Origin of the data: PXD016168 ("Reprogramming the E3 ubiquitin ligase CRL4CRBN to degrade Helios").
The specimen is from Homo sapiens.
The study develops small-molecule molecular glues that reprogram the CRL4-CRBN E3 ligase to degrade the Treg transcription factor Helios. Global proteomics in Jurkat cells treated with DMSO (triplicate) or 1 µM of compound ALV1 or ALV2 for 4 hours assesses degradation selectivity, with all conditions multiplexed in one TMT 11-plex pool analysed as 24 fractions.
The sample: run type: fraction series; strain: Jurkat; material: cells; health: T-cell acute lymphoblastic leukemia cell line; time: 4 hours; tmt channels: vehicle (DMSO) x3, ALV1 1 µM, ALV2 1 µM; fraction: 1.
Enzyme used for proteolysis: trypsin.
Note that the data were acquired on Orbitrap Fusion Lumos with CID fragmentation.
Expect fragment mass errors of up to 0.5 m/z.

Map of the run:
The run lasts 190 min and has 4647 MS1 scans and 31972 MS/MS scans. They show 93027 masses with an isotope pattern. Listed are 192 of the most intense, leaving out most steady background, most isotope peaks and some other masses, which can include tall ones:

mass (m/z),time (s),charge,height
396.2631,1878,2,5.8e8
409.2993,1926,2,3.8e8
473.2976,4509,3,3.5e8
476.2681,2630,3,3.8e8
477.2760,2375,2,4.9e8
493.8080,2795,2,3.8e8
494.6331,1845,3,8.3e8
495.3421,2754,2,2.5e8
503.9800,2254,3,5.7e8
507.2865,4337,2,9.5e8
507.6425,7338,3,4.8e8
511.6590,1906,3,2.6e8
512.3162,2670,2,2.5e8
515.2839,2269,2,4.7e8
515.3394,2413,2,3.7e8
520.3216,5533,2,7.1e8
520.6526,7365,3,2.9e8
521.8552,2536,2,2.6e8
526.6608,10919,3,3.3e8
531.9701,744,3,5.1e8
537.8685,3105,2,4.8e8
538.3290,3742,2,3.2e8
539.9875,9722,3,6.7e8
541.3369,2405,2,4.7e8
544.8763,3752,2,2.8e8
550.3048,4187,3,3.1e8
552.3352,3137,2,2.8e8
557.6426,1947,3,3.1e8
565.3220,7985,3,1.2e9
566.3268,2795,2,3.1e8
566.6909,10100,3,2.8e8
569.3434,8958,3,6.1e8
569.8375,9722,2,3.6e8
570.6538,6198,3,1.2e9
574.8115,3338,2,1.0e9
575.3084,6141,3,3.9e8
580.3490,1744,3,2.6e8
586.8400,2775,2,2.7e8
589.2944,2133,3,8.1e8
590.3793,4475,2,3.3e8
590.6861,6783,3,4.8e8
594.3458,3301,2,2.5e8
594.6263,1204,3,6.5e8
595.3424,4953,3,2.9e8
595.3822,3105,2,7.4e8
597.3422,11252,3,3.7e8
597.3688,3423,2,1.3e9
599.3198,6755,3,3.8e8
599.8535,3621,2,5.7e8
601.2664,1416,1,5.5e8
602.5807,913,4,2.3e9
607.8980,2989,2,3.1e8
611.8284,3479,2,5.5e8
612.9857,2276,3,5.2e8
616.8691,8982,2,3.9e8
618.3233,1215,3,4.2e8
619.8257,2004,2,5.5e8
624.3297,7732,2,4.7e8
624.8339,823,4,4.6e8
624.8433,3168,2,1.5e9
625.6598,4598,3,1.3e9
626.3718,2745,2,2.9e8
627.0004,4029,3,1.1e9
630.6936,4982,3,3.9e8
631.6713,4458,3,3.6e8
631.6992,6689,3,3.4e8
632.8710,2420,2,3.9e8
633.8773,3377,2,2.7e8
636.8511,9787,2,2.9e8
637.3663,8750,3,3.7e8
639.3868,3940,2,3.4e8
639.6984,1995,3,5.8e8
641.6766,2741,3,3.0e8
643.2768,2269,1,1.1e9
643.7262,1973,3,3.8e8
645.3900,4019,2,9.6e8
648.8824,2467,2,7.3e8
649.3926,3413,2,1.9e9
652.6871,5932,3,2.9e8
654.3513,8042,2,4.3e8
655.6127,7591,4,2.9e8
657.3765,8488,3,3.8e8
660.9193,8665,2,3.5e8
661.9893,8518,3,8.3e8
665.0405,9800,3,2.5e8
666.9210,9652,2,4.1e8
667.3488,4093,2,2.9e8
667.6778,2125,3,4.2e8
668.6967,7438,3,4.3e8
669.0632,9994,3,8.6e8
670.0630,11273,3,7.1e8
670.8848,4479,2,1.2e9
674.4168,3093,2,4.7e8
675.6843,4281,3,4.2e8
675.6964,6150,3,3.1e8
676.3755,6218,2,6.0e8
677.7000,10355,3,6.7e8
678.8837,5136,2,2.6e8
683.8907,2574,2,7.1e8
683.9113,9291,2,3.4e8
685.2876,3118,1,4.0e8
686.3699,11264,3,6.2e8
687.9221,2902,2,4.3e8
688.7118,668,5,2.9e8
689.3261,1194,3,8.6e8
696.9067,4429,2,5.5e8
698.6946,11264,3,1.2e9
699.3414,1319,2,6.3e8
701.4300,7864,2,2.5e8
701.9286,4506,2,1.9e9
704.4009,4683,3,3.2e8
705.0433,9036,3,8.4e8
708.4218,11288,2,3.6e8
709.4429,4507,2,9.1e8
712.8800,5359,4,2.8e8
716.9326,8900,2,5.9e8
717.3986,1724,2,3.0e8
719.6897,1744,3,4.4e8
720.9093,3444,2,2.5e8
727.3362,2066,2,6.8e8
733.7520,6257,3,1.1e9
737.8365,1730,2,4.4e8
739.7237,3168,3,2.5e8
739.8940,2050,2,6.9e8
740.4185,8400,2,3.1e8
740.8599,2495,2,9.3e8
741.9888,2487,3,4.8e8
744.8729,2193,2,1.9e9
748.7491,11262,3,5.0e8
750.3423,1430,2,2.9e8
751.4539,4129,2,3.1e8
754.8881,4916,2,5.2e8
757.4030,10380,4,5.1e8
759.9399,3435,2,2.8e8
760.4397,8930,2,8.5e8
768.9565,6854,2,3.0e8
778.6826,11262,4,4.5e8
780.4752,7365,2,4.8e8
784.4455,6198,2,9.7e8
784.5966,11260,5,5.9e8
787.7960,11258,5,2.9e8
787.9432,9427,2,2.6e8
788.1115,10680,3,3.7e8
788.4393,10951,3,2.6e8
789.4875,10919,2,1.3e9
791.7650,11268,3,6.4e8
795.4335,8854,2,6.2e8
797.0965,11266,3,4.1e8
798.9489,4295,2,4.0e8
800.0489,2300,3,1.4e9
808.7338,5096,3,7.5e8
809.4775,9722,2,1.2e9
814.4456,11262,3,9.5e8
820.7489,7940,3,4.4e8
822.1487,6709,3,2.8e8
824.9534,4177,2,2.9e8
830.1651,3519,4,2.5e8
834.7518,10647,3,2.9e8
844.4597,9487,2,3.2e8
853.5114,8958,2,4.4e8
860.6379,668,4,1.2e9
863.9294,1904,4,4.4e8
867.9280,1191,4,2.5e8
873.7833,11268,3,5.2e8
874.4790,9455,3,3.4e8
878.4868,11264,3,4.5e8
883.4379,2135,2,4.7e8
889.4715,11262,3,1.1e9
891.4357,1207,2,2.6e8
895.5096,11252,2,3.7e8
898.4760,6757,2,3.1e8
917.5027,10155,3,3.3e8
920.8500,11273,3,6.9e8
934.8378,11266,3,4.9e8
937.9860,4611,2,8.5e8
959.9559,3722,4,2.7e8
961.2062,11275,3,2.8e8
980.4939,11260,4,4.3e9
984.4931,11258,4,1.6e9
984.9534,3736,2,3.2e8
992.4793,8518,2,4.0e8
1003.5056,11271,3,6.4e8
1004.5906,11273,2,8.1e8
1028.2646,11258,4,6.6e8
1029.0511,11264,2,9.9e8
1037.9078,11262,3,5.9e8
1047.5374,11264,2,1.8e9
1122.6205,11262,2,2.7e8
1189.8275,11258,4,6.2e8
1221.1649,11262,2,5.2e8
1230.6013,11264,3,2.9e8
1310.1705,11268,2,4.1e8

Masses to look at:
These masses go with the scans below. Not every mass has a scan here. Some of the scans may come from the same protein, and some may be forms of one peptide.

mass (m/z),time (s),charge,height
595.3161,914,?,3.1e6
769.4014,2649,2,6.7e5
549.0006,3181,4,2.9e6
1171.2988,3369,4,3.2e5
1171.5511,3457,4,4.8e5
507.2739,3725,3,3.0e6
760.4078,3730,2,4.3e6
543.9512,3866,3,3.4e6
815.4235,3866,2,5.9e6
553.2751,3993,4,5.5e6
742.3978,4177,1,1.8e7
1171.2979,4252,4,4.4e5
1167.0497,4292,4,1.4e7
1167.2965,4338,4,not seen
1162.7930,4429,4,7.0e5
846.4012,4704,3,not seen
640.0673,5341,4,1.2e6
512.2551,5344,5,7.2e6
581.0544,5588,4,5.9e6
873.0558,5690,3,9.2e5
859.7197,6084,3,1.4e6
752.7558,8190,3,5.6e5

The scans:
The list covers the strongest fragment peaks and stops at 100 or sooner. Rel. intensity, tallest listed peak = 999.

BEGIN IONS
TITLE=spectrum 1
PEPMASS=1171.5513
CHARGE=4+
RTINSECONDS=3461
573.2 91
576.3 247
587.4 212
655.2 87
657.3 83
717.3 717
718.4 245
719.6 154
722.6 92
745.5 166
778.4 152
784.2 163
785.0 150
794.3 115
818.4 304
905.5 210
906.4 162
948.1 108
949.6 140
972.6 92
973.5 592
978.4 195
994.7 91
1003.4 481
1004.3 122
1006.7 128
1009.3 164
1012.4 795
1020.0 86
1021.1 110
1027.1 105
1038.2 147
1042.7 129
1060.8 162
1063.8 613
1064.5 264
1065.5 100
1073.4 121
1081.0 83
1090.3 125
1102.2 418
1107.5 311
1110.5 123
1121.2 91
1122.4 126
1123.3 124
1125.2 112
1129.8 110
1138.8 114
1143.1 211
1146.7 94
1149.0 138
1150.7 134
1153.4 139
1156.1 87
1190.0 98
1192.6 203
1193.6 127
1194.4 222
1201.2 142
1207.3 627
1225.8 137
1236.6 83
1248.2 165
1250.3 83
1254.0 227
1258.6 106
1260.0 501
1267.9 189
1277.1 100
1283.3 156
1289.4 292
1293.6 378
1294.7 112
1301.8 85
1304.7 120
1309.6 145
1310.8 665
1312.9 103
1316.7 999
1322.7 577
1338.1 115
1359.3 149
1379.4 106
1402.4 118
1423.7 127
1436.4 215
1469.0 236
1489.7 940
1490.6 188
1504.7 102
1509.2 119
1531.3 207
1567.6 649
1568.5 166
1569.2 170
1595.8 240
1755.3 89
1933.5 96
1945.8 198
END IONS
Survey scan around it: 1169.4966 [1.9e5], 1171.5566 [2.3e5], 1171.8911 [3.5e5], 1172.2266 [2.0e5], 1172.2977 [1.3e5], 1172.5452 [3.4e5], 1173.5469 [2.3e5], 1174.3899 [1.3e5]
First choice: [TMT6plex]-K[TMT6plex]DDENIPM[Oxidation]ETEETHLEETTESQQNGEEGTSTPEDK[TMT6plex] picked at isotope +2 [0.90]
From: SWI/SNF-related matrix-associated actin-dependent regulator of chromatin subfamily E member 1 (SMARCE1, Q969G3)
Ions assigned:
587.4 → b1 or b6++
717.3 → y4
718.4 → y4 isotope
818.4 → y5
905.5 → y6
1012.4 → y25+++
1063.8 → b23+++ or y8
1102.2 → b24+++
1192.6 → y9
1193.6 → y9 isotope
1207.3 → b27+++
1260.0 → b29+++
1338.1 → y22++
1359.3 → b19++
1423.7 → b20++
1531.3 → b22++

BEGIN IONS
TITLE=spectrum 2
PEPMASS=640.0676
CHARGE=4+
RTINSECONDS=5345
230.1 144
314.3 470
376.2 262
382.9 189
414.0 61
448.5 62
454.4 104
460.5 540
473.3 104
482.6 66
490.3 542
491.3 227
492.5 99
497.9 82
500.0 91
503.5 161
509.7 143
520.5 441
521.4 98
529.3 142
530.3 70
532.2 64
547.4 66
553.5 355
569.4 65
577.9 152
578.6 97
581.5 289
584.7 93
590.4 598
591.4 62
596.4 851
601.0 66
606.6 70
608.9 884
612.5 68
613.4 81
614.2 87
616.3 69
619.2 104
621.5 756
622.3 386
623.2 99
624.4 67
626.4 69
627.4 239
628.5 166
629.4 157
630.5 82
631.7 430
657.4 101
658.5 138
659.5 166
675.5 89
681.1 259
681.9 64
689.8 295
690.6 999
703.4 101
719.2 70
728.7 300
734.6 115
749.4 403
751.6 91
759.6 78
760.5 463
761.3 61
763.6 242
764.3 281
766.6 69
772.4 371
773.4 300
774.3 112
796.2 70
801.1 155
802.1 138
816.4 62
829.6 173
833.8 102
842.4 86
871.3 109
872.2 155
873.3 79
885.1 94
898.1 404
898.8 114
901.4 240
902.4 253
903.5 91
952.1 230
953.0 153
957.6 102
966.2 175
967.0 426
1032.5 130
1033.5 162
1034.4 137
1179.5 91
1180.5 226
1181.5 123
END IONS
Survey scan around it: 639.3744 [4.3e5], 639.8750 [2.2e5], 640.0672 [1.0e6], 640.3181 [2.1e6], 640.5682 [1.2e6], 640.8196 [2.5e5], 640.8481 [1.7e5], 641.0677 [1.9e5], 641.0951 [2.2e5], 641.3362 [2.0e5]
First choice: [TMT6plex]-WLQDEMFHSDFQHHNK[TMT6plex] [0.99]
From: Cytoskeleton-associated protein 5 (CKAP5, Q14008)
Ions assigned:
314.3 → y3++
376.2 → y1
382.9 → y4++
460.5 → y9+++
473.3 → y2-NH3
490.3 → y2
491.3 → y2 isotope
520.5 → y6++
529.3 → b2
577.9 → y7++
612.5 → y8-H2O++
621.5 → y8++
627.4 → y3
657.4 → b3
689.8 → y9++
763.6 → y10++
764.3 → y4
772.4 → b4
833.8 → b11++
901.4 → b5
966.2 → b13++
1032.5 → b6
1179.5 → b7

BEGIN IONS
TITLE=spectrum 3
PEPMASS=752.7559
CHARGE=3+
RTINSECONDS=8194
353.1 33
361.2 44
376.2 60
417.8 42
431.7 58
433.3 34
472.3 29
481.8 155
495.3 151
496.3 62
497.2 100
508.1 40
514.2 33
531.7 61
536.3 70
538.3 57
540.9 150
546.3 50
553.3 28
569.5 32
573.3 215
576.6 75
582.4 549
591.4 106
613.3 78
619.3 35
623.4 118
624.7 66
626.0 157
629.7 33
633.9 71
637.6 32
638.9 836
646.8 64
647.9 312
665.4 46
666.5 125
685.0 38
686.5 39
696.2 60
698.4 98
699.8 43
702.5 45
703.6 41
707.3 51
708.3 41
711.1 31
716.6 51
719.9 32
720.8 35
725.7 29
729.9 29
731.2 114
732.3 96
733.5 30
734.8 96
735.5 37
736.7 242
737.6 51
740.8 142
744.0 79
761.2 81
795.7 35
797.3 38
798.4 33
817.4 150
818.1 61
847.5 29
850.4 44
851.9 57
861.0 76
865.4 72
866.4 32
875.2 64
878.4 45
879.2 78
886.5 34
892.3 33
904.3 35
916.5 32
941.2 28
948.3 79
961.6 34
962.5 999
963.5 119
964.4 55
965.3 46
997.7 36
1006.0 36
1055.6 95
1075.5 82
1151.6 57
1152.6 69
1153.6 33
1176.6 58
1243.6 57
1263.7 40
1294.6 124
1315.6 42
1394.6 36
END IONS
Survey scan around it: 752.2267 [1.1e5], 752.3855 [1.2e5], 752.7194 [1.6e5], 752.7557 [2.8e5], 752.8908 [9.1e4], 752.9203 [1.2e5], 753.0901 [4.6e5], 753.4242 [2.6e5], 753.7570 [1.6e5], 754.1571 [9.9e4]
First choice: [TMT6plex]-SLVHPVMSTLPELSC[Carbamidomethyl]K[TMT6plex] [0.99]
From: LIM domain-containing protein 1 (LIMD1, Q9UGP4)
Ions assigned:
376.2 → y1
481.8 → y6++
497.2 → b7++
536.3 → y2
540.9 → b8++
582.4 → b9-H2O++
591.4 → b9++
623.4 → y3
638.9 → b10-H2O++
647.9 → b10++
666.5 → b4
736.7 → y4
737.6 → y4 isotope
761.2 → b12++
817.4 → b13++
847.5 → y5-H2O
865.4 → y5
866.4 → y5 isotope
962.5 → y6
963.5 → y6 isotope
1075.5 → y7
1176.6 → y8
1263.7 → y9
1294.6 → b10
1394.6 → y10

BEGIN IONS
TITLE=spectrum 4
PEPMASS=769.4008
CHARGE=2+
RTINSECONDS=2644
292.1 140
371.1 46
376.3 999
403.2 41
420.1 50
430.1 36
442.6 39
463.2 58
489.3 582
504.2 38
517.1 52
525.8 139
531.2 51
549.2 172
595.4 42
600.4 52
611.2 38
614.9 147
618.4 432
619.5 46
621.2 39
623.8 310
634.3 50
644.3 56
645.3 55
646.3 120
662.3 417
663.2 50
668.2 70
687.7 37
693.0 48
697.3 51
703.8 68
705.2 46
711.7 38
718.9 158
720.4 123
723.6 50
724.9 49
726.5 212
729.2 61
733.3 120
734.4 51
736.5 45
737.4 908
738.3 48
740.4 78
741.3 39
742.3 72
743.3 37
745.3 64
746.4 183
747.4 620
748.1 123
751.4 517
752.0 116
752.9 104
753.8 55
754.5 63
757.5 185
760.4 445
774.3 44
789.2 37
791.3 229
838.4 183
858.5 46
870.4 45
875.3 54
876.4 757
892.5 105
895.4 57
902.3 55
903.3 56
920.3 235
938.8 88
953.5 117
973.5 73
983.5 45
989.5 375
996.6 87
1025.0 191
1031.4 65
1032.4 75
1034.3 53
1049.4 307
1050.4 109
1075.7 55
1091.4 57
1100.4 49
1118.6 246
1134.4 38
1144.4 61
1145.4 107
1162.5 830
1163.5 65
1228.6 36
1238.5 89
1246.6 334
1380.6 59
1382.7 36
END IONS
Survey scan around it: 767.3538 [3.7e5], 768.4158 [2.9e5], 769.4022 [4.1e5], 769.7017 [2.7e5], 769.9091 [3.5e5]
First choice: YQQELEEEIK[TMT6plex] [0.99]
From: Atlastin-3 (ATL3, Q6DD88)
Ions assigned:
292.1 → b2
376.3 → y1
403.2 → b3-NH3
420.1 → b3
489.3 → y2
531.2 → b4-H2O
549.2 → b4
600.4 → y3-H2O
614.9 → y8-H2O++
618.4 → y3
619.5 → y3 isotope
623.8 → y8++
634.3 → a5
644.3 → b5-H2O
662.3 → b5
663.2 → b5 isotope
747.4 → y4
760.4 → parent-H2O++
774.3 → b6-NH3
791.3 → b6
858.5 → y5-H2O
876.4 → y5
902.3 → b7-H2O
903.3 → b7-NH3
920.3 → b7
989.5 → y6
1031.4 → b8-H2O
1032.4 → b8-NH3
1049.4 → b8
1050.4 → b8 isotope
1118.6 → y7
1144.4 → b9-H2O
1145.4 → b9-NH3
1162.5 → b9
1163.5 → b9 isotope
1228.6 → y8-H2O
1246.6 → y8

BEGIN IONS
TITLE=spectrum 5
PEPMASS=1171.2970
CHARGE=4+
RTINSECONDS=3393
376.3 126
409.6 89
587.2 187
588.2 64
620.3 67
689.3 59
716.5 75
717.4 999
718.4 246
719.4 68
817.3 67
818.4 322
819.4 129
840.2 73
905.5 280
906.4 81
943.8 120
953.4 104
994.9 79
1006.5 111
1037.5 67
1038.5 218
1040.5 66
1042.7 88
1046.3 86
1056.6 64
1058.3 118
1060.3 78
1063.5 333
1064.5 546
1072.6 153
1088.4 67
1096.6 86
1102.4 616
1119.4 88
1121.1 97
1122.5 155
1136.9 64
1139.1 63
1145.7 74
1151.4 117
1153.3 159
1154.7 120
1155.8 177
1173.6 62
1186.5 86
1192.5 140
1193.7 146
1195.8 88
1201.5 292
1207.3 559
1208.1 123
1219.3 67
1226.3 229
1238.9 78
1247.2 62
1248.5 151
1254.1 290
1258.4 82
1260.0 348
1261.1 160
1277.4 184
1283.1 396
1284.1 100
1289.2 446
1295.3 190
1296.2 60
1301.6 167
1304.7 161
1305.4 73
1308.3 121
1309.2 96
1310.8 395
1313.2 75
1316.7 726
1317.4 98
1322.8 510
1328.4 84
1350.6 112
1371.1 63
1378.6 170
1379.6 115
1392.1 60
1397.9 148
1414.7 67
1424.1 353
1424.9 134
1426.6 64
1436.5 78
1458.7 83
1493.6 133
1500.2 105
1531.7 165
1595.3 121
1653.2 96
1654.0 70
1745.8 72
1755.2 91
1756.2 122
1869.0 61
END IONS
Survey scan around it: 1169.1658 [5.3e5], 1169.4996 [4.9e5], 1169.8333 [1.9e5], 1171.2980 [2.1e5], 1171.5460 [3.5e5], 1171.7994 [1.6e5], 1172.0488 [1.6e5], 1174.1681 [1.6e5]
First choice: [TMT6plex]-K[TMT6plex]DDENIPM[Oxidation]ETEETHLEETTESQQN[Deamidated]GEEGTSTPEDK[TMT6plex] [0.80] / another sequence or form [0.20]
From: SWI/SNF-related matrix-associated actin-dependent regulator of chromatin subfamily E member 1 (SMARCE1, Q969G3), if the peptide is right
Ions assigned:
376.3 → y1
620.3 → y3
717.4 → y4
718.4 → y4 isotope
818.4 → y5
819.4 → y5 isotope
905.5 → y6
906.4 → y6 isotope
953.4 → b12++
1006.5 → y7
1046.3 → y26+++
1063.5 → y8
1072.6 → b14++
1102.4 → b24+++
1145.7 → a6
1173.6 → b6
1192.5 → y9
1193.7 → b16++
1207.3 → b27+++
1226.3 → b28+++
1258.4 → b17++
1260.0 → b29+++
1289.2 → b30+++ or y32+++
1304.7 → y10-NH3
1322.8 → b31+++
1378.6 → y11
1379.6 → y11 isotope
1414.7 → b20-H2O++
1424.1 → b20++
1458.7 → b21-NH3++ or b21-H2O++
1493.6 → y12
1531.7 → b22++
1595.3 → b23++
1653.2 → b24++
1745.8 → b26++
1755.2 → y29++
1869.0 → y31++

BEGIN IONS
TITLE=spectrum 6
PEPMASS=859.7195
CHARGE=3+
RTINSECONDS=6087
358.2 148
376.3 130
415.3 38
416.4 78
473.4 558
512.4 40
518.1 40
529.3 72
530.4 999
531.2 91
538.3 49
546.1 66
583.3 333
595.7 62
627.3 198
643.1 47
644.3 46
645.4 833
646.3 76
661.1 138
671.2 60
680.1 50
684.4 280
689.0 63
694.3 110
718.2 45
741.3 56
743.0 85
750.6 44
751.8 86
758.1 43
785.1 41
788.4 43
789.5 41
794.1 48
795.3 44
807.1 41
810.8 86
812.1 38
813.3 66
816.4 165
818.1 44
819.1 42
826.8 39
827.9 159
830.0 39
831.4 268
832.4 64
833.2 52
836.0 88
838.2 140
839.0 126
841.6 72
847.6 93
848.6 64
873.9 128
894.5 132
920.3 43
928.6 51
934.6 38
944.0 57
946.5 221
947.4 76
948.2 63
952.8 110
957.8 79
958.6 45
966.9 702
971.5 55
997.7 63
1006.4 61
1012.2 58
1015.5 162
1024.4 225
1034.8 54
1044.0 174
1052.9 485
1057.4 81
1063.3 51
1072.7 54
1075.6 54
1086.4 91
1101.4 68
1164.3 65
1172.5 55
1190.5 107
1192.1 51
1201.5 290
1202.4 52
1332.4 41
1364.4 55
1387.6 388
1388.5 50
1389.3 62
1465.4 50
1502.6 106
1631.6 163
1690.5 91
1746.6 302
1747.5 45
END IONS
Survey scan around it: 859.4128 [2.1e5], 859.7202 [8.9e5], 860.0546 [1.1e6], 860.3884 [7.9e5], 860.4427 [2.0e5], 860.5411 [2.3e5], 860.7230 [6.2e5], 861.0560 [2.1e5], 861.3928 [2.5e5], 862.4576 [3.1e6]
First choice: [TMT6plex]-QGPATGDDDDWDEDWDGPK[TMT6plex] [0.99]
From: Sorting nexin-9 (SNX9, Q9Y5X1)
Ions assigned:
358.2 → b1
376.3 → y1
415.3 → b2
473.4 → y2
530.4 → y3
531.2 → y3 isotope
538.3 → y7++
583.3 → b4
595.7 → y8++
627.3 → y4-H2O
645.4 → y4
646.3 → y4 isotope
684.4 → b5
689.0 → y9++
694.3 → b11++
741.3 → b6
743.0 → b12-H2O++
751.8 → b12++
816.4 → b13++
831.4 → y5
832.4 → y5 isotope
873.9 → b14++
946.5 → y6
966.9 → b15++
971.5 → b8
1015.5 → b16-H2O++
1024.4 → b16++ or y16-H2O++
1044.0 → b17-H2O++
1052.9 → b17++
1075.6 → y7
1086.4 → b9
1172.5 → y8-H2O
1190.5 → y8
1201.5 → b10
1202.4 → b10 isotope
1387.6 → b11
1388.5 → b11 isotope
1502.6 → b12
1631.6 → b13
1746.6 → b14
1747.5 → b14 isotope

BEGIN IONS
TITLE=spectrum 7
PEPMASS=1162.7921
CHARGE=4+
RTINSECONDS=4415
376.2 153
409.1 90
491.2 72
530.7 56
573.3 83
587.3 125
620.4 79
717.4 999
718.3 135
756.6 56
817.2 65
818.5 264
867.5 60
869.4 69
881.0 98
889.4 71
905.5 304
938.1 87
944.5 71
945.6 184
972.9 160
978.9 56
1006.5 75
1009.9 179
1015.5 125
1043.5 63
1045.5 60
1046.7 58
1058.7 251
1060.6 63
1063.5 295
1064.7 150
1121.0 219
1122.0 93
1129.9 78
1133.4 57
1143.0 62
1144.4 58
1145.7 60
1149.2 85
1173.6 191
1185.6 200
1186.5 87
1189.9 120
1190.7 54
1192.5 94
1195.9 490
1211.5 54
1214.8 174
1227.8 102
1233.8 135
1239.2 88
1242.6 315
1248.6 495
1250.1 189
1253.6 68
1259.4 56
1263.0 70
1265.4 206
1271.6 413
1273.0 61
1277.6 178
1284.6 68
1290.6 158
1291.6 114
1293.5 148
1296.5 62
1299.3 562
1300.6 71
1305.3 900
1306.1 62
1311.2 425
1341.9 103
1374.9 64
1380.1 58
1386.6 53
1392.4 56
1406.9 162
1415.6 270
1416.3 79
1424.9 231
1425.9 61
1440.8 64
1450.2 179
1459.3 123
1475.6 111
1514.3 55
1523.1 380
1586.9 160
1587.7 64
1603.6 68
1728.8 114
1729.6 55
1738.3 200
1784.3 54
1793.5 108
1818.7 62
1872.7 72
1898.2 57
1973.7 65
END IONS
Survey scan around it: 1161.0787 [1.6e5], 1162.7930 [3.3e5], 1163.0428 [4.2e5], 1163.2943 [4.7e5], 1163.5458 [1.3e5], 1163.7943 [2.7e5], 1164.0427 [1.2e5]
First choice: [TMT6plex]-K[TMT6plex]DDENIPMETEETHLEETTESQQN[Ammonia-loss]GEEGTSTPEDK[TMT6plex] [0.70] / another sequence or form [0.30]
From: SWI/SNF-related matrix-associated actin-dependent regulator of chromatin subfamily E member 1 (SMARCE1, Q969G3), if the peptide is right
Ions assigned:
376.2 → y1
409.1 → b3++
491.2 → y2
530.7 → b5++
587.3 → b6++ or b1
620.4 → y3
717.4 → y4
718.3 → y4 isotope
818.5 → y5
905.5 → y6
945.6 → b12++
1006.5 → y7
1043.5 → b5-NH3
1045.5 → y8-H2O
1058.7 → b23+++
1060.6 → b5
1063.5 → y8
1145.7 → a6
1173.6 → b6
1185.6 → b16++
1192.5 → y9
1195.9 → b27+++
1242.6 → a7 or b29-H2O+++
1248.6 → b29+++
1250.1 → b17++
1253.6 → b7-NH3
1300.6 → b18++
1311.2 → b31+++
1380.1 → y23++
1406.9 → b20-H2O++
1415.6 → b20++
1450.2 → b21-H2O++
1459.3 → b21++
1475.6 → y12
1514.3 → b22-H2O++
1523.1 → b22++
1603.6 → y13
1728.8 → b26++
1738.3 → y29++
1784.3 → b27-H2O++
1793.5 → b27++
1818.7 → y15

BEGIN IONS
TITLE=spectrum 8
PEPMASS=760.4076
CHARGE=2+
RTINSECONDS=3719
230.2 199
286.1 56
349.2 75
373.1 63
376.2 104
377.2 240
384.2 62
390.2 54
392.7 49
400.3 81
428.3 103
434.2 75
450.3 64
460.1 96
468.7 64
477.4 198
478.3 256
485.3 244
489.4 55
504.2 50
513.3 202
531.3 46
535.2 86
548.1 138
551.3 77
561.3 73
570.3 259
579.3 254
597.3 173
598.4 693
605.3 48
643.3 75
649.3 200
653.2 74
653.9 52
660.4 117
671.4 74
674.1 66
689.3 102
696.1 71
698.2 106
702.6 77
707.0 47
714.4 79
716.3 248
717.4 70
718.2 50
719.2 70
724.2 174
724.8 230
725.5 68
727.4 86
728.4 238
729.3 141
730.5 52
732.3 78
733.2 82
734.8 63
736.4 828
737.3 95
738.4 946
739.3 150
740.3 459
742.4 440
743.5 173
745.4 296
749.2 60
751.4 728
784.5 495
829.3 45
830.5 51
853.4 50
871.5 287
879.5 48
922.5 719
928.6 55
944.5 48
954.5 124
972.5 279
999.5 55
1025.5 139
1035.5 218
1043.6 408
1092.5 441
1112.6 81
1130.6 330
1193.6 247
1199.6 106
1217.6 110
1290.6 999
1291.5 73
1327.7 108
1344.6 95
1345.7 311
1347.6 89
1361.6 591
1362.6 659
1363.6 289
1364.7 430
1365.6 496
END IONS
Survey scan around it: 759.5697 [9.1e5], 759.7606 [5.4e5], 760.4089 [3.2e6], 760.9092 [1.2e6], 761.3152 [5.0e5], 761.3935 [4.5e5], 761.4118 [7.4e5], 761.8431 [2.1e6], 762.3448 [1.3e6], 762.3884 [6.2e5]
First choice: [TMT6plex]-PTGLWSTASSQR [0.99]
From: LIM domain-containing protein 1 (LIMD1, Q9UGP4)
Ions assigned:
286.1 → y2-NH3
373.1 → y3-NH3
390.2 → y3
400.3 → a2
428.3 → b2
485.3 → b3
531.3 → y5-NH3
548.1 → y5
570.3 → a4
597.3 → y11++
598.4 → b4
649.3 → y6
719.2 → y7-NH3
736.4 → y7
737.3 → y7 isotope
751.4 → parent-H2O++
784.5 → b5
853.4 → b6-H2O
871.5 → b6
922.5 → y8
954.5 → b7-H2O
972.5 → b7
1025.5 → b8-H2O
1035.5 → y9
1043.6 → b8
1092.5 → y10
1112.6 → b9-H2O
1130.6 → b9
1193.6 → y11
1199.6 → b10-H2O
1217.6 → b10
1327.7 → b11-H2O
1345.7 → b11

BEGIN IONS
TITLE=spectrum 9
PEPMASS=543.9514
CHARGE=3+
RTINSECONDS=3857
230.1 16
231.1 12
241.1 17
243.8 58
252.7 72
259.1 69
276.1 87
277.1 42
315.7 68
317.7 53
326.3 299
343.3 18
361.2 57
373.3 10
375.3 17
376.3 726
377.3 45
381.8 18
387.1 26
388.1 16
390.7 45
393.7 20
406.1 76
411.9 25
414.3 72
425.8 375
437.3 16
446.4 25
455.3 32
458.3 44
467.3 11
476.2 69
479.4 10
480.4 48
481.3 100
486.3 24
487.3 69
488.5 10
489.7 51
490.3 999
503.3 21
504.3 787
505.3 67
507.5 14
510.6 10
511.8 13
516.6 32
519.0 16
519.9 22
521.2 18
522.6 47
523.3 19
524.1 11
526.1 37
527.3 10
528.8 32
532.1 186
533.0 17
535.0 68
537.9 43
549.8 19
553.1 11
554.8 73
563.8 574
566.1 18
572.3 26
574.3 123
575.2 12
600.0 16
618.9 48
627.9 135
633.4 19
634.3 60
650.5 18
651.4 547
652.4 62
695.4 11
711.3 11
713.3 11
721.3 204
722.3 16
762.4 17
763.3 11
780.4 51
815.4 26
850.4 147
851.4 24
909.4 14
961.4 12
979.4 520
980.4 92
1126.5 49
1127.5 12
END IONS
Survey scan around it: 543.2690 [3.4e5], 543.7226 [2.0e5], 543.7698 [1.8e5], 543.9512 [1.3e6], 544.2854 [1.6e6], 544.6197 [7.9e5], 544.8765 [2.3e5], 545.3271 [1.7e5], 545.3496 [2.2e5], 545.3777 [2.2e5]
First choice: [TMT6plex]-LAC[Carbamidomethyl]M[Oxidation]EEFQK[TMT6plex] [0.99]
From: Cytoskeleton-associated protein 5 (CKAP5, Q14008)
Ions assigned:
252.7 → y2++
326.3 → y3++
361.2 → b4++
376.3 → y1
377.3 → y1 isotope
390.7 → y4++
414.3 → b2
425.8 → b5++
455.3 → y5++
481.3 → b6-H2O++
486.3 → y2-H2O
487.3 → y2-NH3
488.5 → y2-NH3 isotope
490.3 → b6++
504.3 → y2
505.3 → y2 isotope
528.8 → y6++
554.8 → b7-H2O++
563.8 → b7++
574.3 → b3
575.2 → b3 isotope
627.9 → b8++
634.3 → y3-NH3
651.4 → y3
652.4 → y3 isotope
721.3 → b4
722.3 → b4 isotope
780.4 → y4
850.4 → b5
851.4 → b5 isotope
979.4 → b6
980.4 → b6 isotope
1126.5 → b7
1127.5 → b7 isotope

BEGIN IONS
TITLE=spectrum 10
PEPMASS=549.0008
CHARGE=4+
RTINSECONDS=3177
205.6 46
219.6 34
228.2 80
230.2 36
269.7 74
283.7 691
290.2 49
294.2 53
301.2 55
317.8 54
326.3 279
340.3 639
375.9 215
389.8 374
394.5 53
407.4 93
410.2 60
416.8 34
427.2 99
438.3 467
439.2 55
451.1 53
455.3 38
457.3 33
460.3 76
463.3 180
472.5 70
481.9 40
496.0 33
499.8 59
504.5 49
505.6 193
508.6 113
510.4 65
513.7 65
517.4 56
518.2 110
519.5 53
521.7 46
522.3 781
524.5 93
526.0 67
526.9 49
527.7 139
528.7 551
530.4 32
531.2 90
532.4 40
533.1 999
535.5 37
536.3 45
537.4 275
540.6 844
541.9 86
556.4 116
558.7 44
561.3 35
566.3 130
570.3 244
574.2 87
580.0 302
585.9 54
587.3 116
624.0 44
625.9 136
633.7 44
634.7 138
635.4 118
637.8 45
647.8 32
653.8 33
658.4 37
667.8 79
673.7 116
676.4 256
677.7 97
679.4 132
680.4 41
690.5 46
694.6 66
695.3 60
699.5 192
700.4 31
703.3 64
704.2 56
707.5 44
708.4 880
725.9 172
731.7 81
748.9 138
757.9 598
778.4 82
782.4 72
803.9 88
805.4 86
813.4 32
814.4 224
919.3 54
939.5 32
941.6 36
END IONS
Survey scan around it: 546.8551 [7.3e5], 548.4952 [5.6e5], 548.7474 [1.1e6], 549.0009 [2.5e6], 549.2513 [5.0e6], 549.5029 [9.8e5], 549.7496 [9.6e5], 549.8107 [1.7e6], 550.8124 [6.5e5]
First choice: [TMT6plex]-AHQLVM[Oxidation]EGYNW[Dioxidation]C[Carbamidomethyl]HDR [0.90]
From: Serine/threonine-protein phosphatase 2A catalytic subunit alpha isoform (PPP2CA, P67775) (or a close relative)
Ions assigned:
283.7 → b3++
290.2 → y2
301.2 → b1
340.3 → b4++
389.8 → b5++
427.2 → y3
438.3 → b2
439.2 → b2 isotope
463.3 → b6++
527.7 → b7++
541.9 → y7++
556.4 → b8++
566.3 → b3
570.3 → y8++
587.3 → y4
634.7 → y9++
673.7 → b14+++
679.4 → b4
680.4 → b4 isotope
708.4 → y10++
757.9 → y11++
778.4 → b5
803.9 → b11++
805.4 → y5
814.4 → y12++
919.3 → y6

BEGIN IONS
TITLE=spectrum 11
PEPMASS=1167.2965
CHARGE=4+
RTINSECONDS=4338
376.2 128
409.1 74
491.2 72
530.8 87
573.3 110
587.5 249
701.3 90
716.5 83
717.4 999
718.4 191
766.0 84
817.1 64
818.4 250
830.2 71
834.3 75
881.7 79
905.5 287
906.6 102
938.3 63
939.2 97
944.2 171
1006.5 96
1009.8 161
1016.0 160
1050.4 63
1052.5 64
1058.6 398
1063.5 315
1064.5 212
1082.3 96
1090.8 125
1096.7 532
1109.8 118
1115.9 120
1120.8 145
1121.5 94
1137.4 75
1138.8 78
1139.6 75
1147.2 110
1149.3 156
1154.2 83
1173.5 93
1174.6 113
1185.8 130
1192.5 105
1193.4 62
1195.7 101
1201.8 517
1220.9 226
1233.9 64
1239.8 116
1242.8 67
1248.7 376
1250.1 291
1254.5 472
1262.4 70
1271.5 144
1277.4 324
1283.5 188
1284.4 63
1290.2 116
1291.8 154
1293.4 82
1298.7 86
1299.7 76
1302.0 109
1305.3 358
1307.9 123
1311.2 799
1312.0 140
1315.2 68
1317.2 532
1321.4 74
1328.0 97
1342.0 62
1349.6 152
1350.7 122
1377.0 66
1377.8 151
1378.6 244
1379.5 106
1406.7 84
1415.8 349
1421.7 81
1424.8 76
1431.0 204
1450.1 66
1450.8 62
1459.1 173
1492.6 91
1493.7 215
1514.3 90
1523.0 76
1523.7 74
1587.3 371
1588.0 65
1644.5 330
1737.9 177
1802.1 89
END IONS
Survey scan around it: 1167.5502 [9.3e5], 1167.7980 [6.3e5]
First choice: [TMT6plex]-K[TMT6plex]DDENIPMETEETHLEETTESQQN[Deamidated]GEEGTSTPEDK[TMT6plex] [0.95]
From: SWI/SNF-related matrix-associated actin-dependent regulator of chromatin subfamily E member 1 (SMARCE1, Q969G3)
Ions assigned:
376.2 → y1
491.2 → y2
530.8 → b5++
587.5 → b1 or b6++
701.3 → b8++
717.4 → y4
718.4 → y4 isotope
766.0 → b9++
818.4 → y5
905.5 → y6
906.6 → y6 isotope
944.2 → b20+++
1006.5 → y7
1016.0 → b22+++
1058.6 → b23+++
1063.5 → y8
1064.5 → y8 isotope
1121.5 → b15++
1149.3 → y19++
1173.5 → b6
1174.6 → y9-H2O
1185.8 → b16++
1192.5 → y9
1193.4 → y9 isotope
1201.8 → b27+++
1242.8 → a7
1250.1 → b17++
1291.8 → b18-H2O++
1317.2 → b31+++
1342.0 → b19-H2O++
1349.6 → b32+++
1378.6 → y11
1379.5 → y11 isotope
1406.7 → b20-H2O++
1415.8 → b20++
1450.1 → b21-H2O++
1459.1 → b21++
1493.7 → y12
1514.3 → b22-H2O++
1587.3 → b23++
1644.5 → b24++
1737.9 → b26++

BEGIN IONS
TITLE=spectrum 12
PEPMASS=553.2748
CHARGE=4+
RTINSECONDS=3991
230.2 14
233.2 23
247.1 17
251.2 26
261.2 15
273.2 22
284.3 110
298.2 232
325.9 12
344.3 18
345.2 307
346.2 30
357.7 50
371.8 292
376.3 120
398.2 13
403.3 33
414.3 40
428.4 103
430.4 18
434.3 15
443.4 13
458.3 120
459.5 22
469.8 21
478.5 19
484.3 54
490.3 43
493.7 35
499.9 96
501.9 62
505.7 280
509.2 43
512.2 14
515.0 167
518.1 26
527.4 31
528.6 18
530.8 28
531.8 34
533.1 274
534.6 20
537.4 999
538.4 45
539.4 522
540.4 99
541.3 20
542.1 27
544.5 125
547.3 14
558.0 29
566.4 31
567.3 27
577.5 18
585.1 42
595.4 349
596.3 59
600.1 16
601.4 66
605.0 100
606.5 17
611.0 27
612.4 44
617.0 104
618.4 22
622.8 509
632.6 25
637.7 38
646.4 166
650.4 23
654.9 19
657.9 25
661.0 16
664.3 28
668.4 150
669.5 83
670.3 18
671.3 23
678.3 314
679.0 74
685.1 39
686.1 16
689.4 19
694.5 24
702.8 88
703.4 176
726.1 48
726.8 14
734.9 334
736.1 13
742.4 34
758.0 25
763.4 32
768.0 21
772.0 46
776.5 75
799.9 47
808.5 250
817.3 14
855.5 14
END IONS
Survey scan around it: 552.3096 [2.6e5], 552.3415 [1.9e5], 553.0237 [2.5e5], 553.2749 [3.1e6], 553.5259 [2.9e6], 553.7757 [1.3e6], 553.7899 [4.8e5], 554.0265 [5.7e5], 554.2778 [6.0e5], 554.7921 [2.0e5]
First choice: [TMT6plex]-DLHFLM[Oxidation]EC[Carbamidomethyl]NHEYK[TMT6plex] [0.99]
From: Sorting nexin-9 (SNX9, Q9Y5X1)
Ions assigned:
298.2 → b3++
345.2 → b1
371.8 → b4++
376.3 → y1
428.4 → b5++
458.3 → b2
459.5 → b2 isotope
515.0 → b10+++
539.4 → y2
595.4 → b3
596.3 → b3 isotope
605.0 → y7++
622.8 → y12+++
646.4 → b8++
650.4 → y3-H2O
668.4 → y3
669.5 → y3 isotope
678.3 → y8++
703.4 → b9++
734.9 → y9++
742.4 → b4
808.5 → y10++

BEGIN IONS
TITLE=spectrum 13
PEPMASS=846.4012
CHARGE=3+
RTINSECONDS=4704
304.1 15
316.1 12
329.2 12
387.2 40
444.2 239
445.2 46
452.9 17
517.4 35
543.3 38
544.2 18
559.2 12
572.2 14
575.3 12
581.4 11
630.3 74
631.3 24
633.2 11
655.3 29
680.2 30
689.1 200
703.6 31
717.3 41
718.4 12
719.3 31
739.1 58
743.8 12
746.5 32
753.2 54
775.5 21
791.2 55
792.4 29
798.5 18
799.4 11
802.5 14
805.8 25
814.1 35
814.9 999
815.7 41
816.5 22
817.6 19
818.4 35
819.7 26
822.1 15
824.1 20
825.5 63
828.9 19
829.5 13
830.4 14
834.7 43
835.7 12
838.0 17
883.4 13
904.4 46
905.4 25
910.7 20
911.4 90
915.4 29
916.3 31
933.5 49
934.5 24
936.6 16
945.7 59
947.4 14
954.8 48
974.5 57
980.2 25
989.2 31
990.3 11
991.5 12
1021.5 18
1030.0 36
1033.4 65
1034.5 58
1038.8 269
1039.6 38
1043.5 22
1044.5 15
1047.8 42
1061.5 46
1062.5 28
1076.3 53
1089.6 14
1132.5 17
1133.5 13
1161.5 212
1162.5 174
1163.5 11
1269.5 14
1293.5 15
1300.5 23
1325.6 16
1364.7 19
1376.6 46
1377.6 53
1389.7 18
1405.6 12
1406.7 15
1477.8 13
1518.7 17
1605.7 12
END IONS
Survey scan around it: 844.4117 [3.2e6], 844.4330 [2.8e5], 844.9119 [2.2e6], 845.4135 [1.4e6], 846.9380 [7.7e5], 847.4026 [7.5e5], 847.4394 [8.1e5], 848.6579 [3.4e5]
First choice: [TMT6plex]-EESSELEQPFAQDTSSVGPDR [0.99]
From: Scaffold attachment factor B1 (SAFB, Q15424) (or a close relative)
Ions assigned:
387.2 → y3
444.2 → y4
445.2 → y4 isotope
543.3 → y5
544.2 → y5 isotope
630.3 → y6
689.1 → y13++
717.3 → y7
718.4 → y7 isotope
791.2 → b5
818.4 → y8
904.4 → b6
905.4 → b6 isotope
911.4 → b14++
915.4 → y9-H2O
933.5 → y9
934.5 → y9 isotope
1033.4 → b7
1038.8 → b17-H2O++
1043.5 → y10-H2O
1044.5 → y10-H2O isotope
1061.5 → y10
1062.5 → y10 isotope
1132.5 → y11
1133.5 → y11 isotope
1161.5 → b8
1162.5 → b8 isotope
1376.6 → y13
1405.6 → b10

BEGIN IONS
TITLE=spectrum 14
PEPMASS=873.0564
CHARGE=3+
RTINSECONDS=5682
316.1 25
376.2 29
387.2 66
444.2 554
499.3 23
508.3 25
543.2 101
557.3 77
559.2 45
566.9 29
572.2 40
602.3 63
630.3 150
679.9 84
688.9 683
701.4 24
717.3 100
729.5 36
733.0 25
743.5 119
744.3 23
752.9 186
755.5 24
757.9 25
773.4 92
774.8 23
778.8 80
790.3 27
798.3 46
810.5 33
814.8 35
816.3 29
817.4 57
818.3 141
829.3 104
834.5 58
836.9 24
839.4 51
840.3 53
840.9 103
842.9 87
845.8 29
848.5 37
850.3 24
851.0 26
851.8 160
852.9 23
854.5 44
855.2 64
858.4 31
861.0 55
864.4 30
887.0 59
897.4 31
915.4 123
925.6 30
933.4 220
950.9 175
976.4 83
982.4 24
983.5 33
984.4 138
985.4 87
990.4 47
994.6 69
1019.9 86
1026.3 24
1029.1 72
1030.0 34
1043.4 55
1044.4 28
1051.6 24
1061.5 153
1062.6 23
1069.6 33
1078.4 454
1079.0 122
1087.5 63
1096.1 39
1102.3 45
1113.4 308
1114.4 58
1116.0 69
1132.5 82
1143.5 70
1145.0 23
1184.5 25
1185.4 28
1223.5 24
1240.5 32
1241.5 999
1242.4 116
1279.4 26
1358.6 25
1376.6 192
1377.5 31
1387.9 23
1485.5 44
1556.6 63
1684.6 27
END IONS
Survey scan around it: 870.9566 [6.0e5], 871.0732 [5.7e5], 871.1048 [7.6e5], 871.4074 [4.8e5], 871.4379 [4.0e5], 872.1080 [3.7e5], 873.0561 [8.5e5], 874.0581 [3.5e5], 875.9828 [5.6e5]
Relative to scan 13, this peptide measures about 79.97 Da heavier. The peaks in common include that scan's y6, y7, y8, y9, y10, y11, y13 and y13++. Moved by the same mass, divided by the ion's charge: scan 13's b6 to 984.4, b7 to 1113.4, b8 to 1241.5, b10 to 1485.5, b14++ to 950.9.
First choice: [TMT6plex]-EES[Phospho]SELEQPFAQDTSSVGPDR [0.55] / [TMT6plex]-EESS[Phospho]ELEQPFAQDTSSVGPDR [0.40]
Too few site-determining ions to place the modification firmly.
From: Scaffold attachment factor B1 (SAFB, Q15424) (or a close relative)
Ions assigned, assuming the first:
387.2 → y3
444.2 → y4
543.2 → y5
557.3 → b3-H3PO4
566.9 → y11++
630.3 → y6
679.9 → y13-H2O++
688.9 → y13++
717.3 → y7
743.5 → b10++
752.9 → y14++
773.4 → b5-H3PO4
778.8 → b11++
817.4 → y15++
818.3 → y8
842.9 → b12++
851.8 → b13-H3PO4++
915.4 → y9-H2O
933.4 → y9
950.9 → b14++
984.4 → b6
985.4 → b6 isotope
1043.4 → y10-H2O
1044.4 → y10-H2O isotope
1061.5 → y10
1062.6 → y10 isotope
1078.4 → b17-H2O++
1087.5 → b17++
1113.4 → b7
1114.4 → b7 isotope
1132.5 → y11
1143.5 → b8-H3PO4
1223.5 → b8-H2O
1240.5 → b9-H3PO4
1241.5 → b8
1242.4 → b8 isotope
1358.6 → y13-H2O
1376.6 → y13
1377.5 → y13 isotope
1485.5 → b10
1556.6 → b11

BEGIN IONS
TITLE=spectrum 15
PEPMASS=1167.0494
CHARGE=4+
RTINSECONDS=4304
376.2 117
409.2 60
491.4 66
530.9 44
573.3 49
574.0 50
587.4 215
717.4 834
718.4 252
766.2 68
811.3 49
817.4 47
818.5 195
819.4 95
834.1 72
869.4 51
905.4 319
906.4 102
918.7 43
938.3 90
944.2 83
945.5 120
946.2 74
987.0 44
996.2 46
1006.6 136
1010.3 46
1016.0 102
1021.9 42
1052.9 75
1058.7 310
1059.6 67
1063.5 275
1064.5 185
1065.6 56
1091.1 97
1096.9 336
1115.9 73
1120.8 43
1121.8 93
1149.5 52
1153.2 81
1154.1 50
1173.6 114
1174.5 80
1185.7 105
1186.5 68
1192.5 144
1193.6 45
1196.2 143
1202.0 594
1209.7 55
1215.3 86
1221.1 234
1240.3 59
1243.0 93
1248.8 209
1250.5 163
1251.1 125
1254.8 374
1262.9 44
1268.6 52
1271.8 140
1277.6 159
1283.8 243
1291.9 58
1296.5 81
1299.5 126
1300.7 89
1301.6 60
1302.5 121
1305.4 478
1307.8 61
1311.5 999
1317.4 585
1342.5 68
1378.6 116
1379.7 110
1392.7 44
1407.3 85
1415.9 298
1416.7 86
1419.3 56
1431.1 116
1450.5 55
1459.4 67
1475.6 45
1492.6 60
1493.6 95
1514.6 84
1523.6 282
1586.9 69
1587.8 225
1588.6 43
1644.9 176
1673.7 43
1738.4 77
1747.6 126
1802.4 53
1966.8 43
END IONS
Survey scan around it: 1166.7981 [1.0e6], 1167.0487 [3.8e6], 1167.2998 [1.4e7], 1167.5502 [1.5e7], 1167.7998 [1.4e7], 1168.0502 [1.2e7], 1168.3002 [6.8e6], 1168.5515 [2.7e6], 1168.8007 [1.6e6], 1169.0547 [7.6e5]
Against scan 11, the neutral mass is about 0.99 Da lighter. The peaks in common include scan 11's y2, y4, y5, y6, y7, y8, y9 and y11.
First choice: [TMT6plex]-K[TMT6plex]DDENIPMETEETHLEETTESQQNGEEGTSTPEDK[TMT6plex] [0.99]
From: SWI/SNF-related matrix-associated actin-dependent regulator of chromatin subfamily E member 1 (SMARCE1, Q969G3)
Ions assigned:
376.2 → y1
409.2 → b3++
491.4 → y2
530.9 → b5++
587.4 → b1
717.4 → y4
718.4 → y4 isotope
817.4 → b3
818.5 → y5
819.4 → y5 isotope
905.4 → y6
906.4 → y6 isotope
944.2 → b20+++
945.5 → b12++
996.2 → b13++
1006.6 → y7
1016.0 → b22+++
1058.7 → b23+++
1063.5 → y8
1096.9 → b24+++
1173.6 → b6
1185.7 → b16++
1192.5 → y9
1193.6 → y9 isotope
1202.0 → b27+++
1250.5 → b17++
1317.4 → b31+++
1378.6 → y11
1379.7 → y11 isotope
1415.9 → b20++
1459.4 → b21++
1475.6 → y12-NH3
1492.6 → y12
1523.6 → b22++

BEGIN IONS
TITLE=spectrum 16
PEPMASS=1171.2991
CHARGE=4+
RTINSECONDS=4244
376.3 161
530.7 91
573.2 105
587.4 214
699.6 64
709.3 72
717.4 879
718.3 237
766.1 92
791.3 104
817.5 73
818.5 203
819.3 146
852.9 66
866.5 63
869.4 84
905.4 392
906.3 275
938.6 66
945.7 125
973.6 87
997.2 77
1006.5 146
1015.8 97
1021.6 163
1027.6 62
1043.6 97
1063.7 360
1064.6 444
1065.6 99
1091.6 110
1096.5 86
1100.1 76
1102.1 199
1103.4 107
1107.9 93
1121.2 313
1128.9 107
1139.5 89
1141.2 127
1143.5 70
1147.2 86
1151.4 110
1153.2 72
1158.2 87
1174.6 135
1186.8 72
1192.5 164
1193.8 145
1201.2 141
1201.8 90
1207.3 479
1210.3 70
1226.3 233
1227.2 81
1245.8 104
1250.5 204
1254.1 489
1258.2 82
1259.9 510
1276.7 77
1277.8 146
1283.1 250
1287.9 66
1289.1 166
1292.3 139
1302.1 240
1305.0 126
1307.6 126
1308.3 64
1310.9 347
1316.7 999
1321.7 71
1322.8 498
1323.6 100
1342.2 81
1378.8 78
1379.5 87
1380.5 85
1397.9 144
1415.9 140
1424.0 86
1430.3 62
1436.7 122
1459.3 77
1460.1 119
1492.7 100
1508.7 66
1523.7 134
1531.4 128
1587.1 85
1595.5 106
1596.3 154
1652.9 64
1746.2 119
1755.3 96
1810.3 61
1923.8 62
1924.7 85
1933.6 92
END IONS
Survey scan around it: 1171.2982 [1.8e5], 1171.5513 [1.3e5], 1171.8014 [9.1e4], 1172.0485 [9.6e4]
First choice: [TMT6plex]-K[TMT6plex]DDENIPM[Oxidation]ETEETHLEETTESQQNGEEGTSTPEDK[TMT6plex] picked at isotope +1 [0.65] / [TMT6plex]-K[TMT6plex]DDENIPM[Oxidation]ETEETHLEETTESQQN[Deamidated]GEEGTSTPEDK[TMT6plex] [0.15] / another sequence or form [0.20]
From: SWI/SNF-related matrix-associated actin-dependent regulator of chromatin subfamily E member 1 (SMARCE1, Q969G3), if the peptide is right
Ions assigned, assuming the first:
376.3 → y1
587.4 → b1
709.3 → b8++
717.4 → y4
718.3 → y4 isotope
817.5 → b3
818.5 → y5
905.4 → y6
906.3 → y6 isotope
1006.5 → y7
1043.6 → b5-NH3
1063.7 → y8
1102.1 → b24+++
1121.2 → b25+++
1139.5 → y19-H2O++
1174.6 → y9-H2O
1192.5 → y9
1193.8 → b16++
1207.3 → b27+++
1258.2 → b17++
1259.9 → b29+++
1321.7 → y10
1378.8 → y11
1397.9 → b33+++
1424.0 → b20++
1492.7 → y12
1508.7 → y25-H2O++
1531.4 → b22++
1595.5 → b23++
1810.3 → b27++

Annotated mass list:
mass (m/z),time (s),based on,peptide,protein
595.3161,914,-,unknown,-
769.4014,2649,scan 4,YQQELEEEIK[TMT6plex],ATL3
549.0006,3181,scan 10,[TMT6plex]-AHQLVM[Oxidation]EGYNW[Dioxidation]C[Carbamidomethyl]HDR,PPP2CA (or a close relative)
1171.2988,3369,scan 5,[TMT6plex]-K[TMT6plex]DDENIPM[Oxidation]ETEETHLEETTESQQN[Deamidated]GEEGTSTPEDK[TMT6plex] (uncertain),"SMARCE1, if the peptide is right"
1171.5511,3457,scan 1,[TMT6plex]-K[TMT6plex]DDENIPM[Oxidation]ETEETHLEETTESQQNGEEGTSTPEDK[TMT6plex] picked at isotope +2,SMARCE1
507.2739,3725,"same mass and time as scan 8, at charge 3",[TMT6plex]-PTGLWSTASSQR,LIMD1
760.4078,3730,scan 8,[TMT6plex]-PTGLWSTASSQR,LIMD1
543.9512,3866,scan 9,[TMT6plex]-LAC[Carbamidomethyl]M[Oxidation]EEFQK[TMT6plex],CKAP5
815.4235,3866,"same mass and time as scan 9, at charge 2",[TMT6plex]-LAC[Carbamidomethyl]M[Oxidation]EEFQK[TMT6plex],CKAP5
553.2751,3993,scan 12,[TMT6plex]-DLHFLM[Oxidation]EC[Carbamidomethyl]NHEYK[TMT6plex],SNX9
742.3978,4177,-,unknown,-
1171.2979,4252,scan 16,[TMT6plex]-K[TMT6plex]DDENIPM[Oxidation]ETEETHLEETTESQQNGEEGTSTPEDK[TMT6plex] picked at isotope +1 (uncertain),"SMARCE1, if the peptide is right"
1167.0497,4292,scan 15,[TMT6plex]-K[TMT6plex]DDENIPMETEETHLEETTESQQNGEEGTSTPEDK[TMT6plex],SMARCE1
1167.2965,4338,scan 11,[TMT6plex]-K[TMT6plex]DDENIPMETEETHLEETTESQQN[Deamidated]GEEGTSTPEDK[TMT6plex],SMARCE1
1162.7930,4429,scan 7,[TMT6plex]-K[TMT6plex]DDENIPMETEETHLEETTESQQN[Ammonia-loss]GEEGTSTPEDK[TMT6plex] (uncertain),"SMARCE1, if the peptide is right"
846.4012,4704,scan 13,[TMT6plex]-EESSELEQPFAQDTSSVGPDR,SAFB (or a close relative)
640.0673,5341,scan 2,[TMT6plex]-WLQDEMFHSDFQHHNK[TMT6plex],CKAP5
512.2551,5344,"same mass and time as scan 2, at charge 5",[TMT6plex]-WLQDEMFHSDFQHHNK[TMT6plex],CKAP5
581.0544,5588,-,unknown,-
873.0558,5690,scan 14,[TMT6plex]-EES[Phospho]SELEQPFAQDTSSVGPDR (site uncertain),SAFB (or a close relative)
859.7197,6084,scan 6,[TMT6plex]-QGPATGDDDDWDEDWDGPK[TMT6plex],SNX9
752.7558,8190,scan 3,[TMT6plex]-SLVHPVMSTLPELSC[Carbamidomethyl]K[TMT6plex],LIMD1

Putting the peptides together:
- Scans 2 and 9: 2 peptides of Cytoskeleton-associated protein 5 (CKAP5, Q14008). These scans cover residues 617-625 and 1207-1222 of its 2032 residues.
- Scans 3 and 8: 2 peptides of LIM domain-containing protein 1 (LIMD1, Q9UGP4). These scans cover residues 259-270 and 387-402 of its 676 residues.
- Scans 6 and 12: 2 peptides of Sorting nexin-9 (SNX9, Q9Y5X1). These scans cover residues 155-173 and 485-497 of its 595 residues.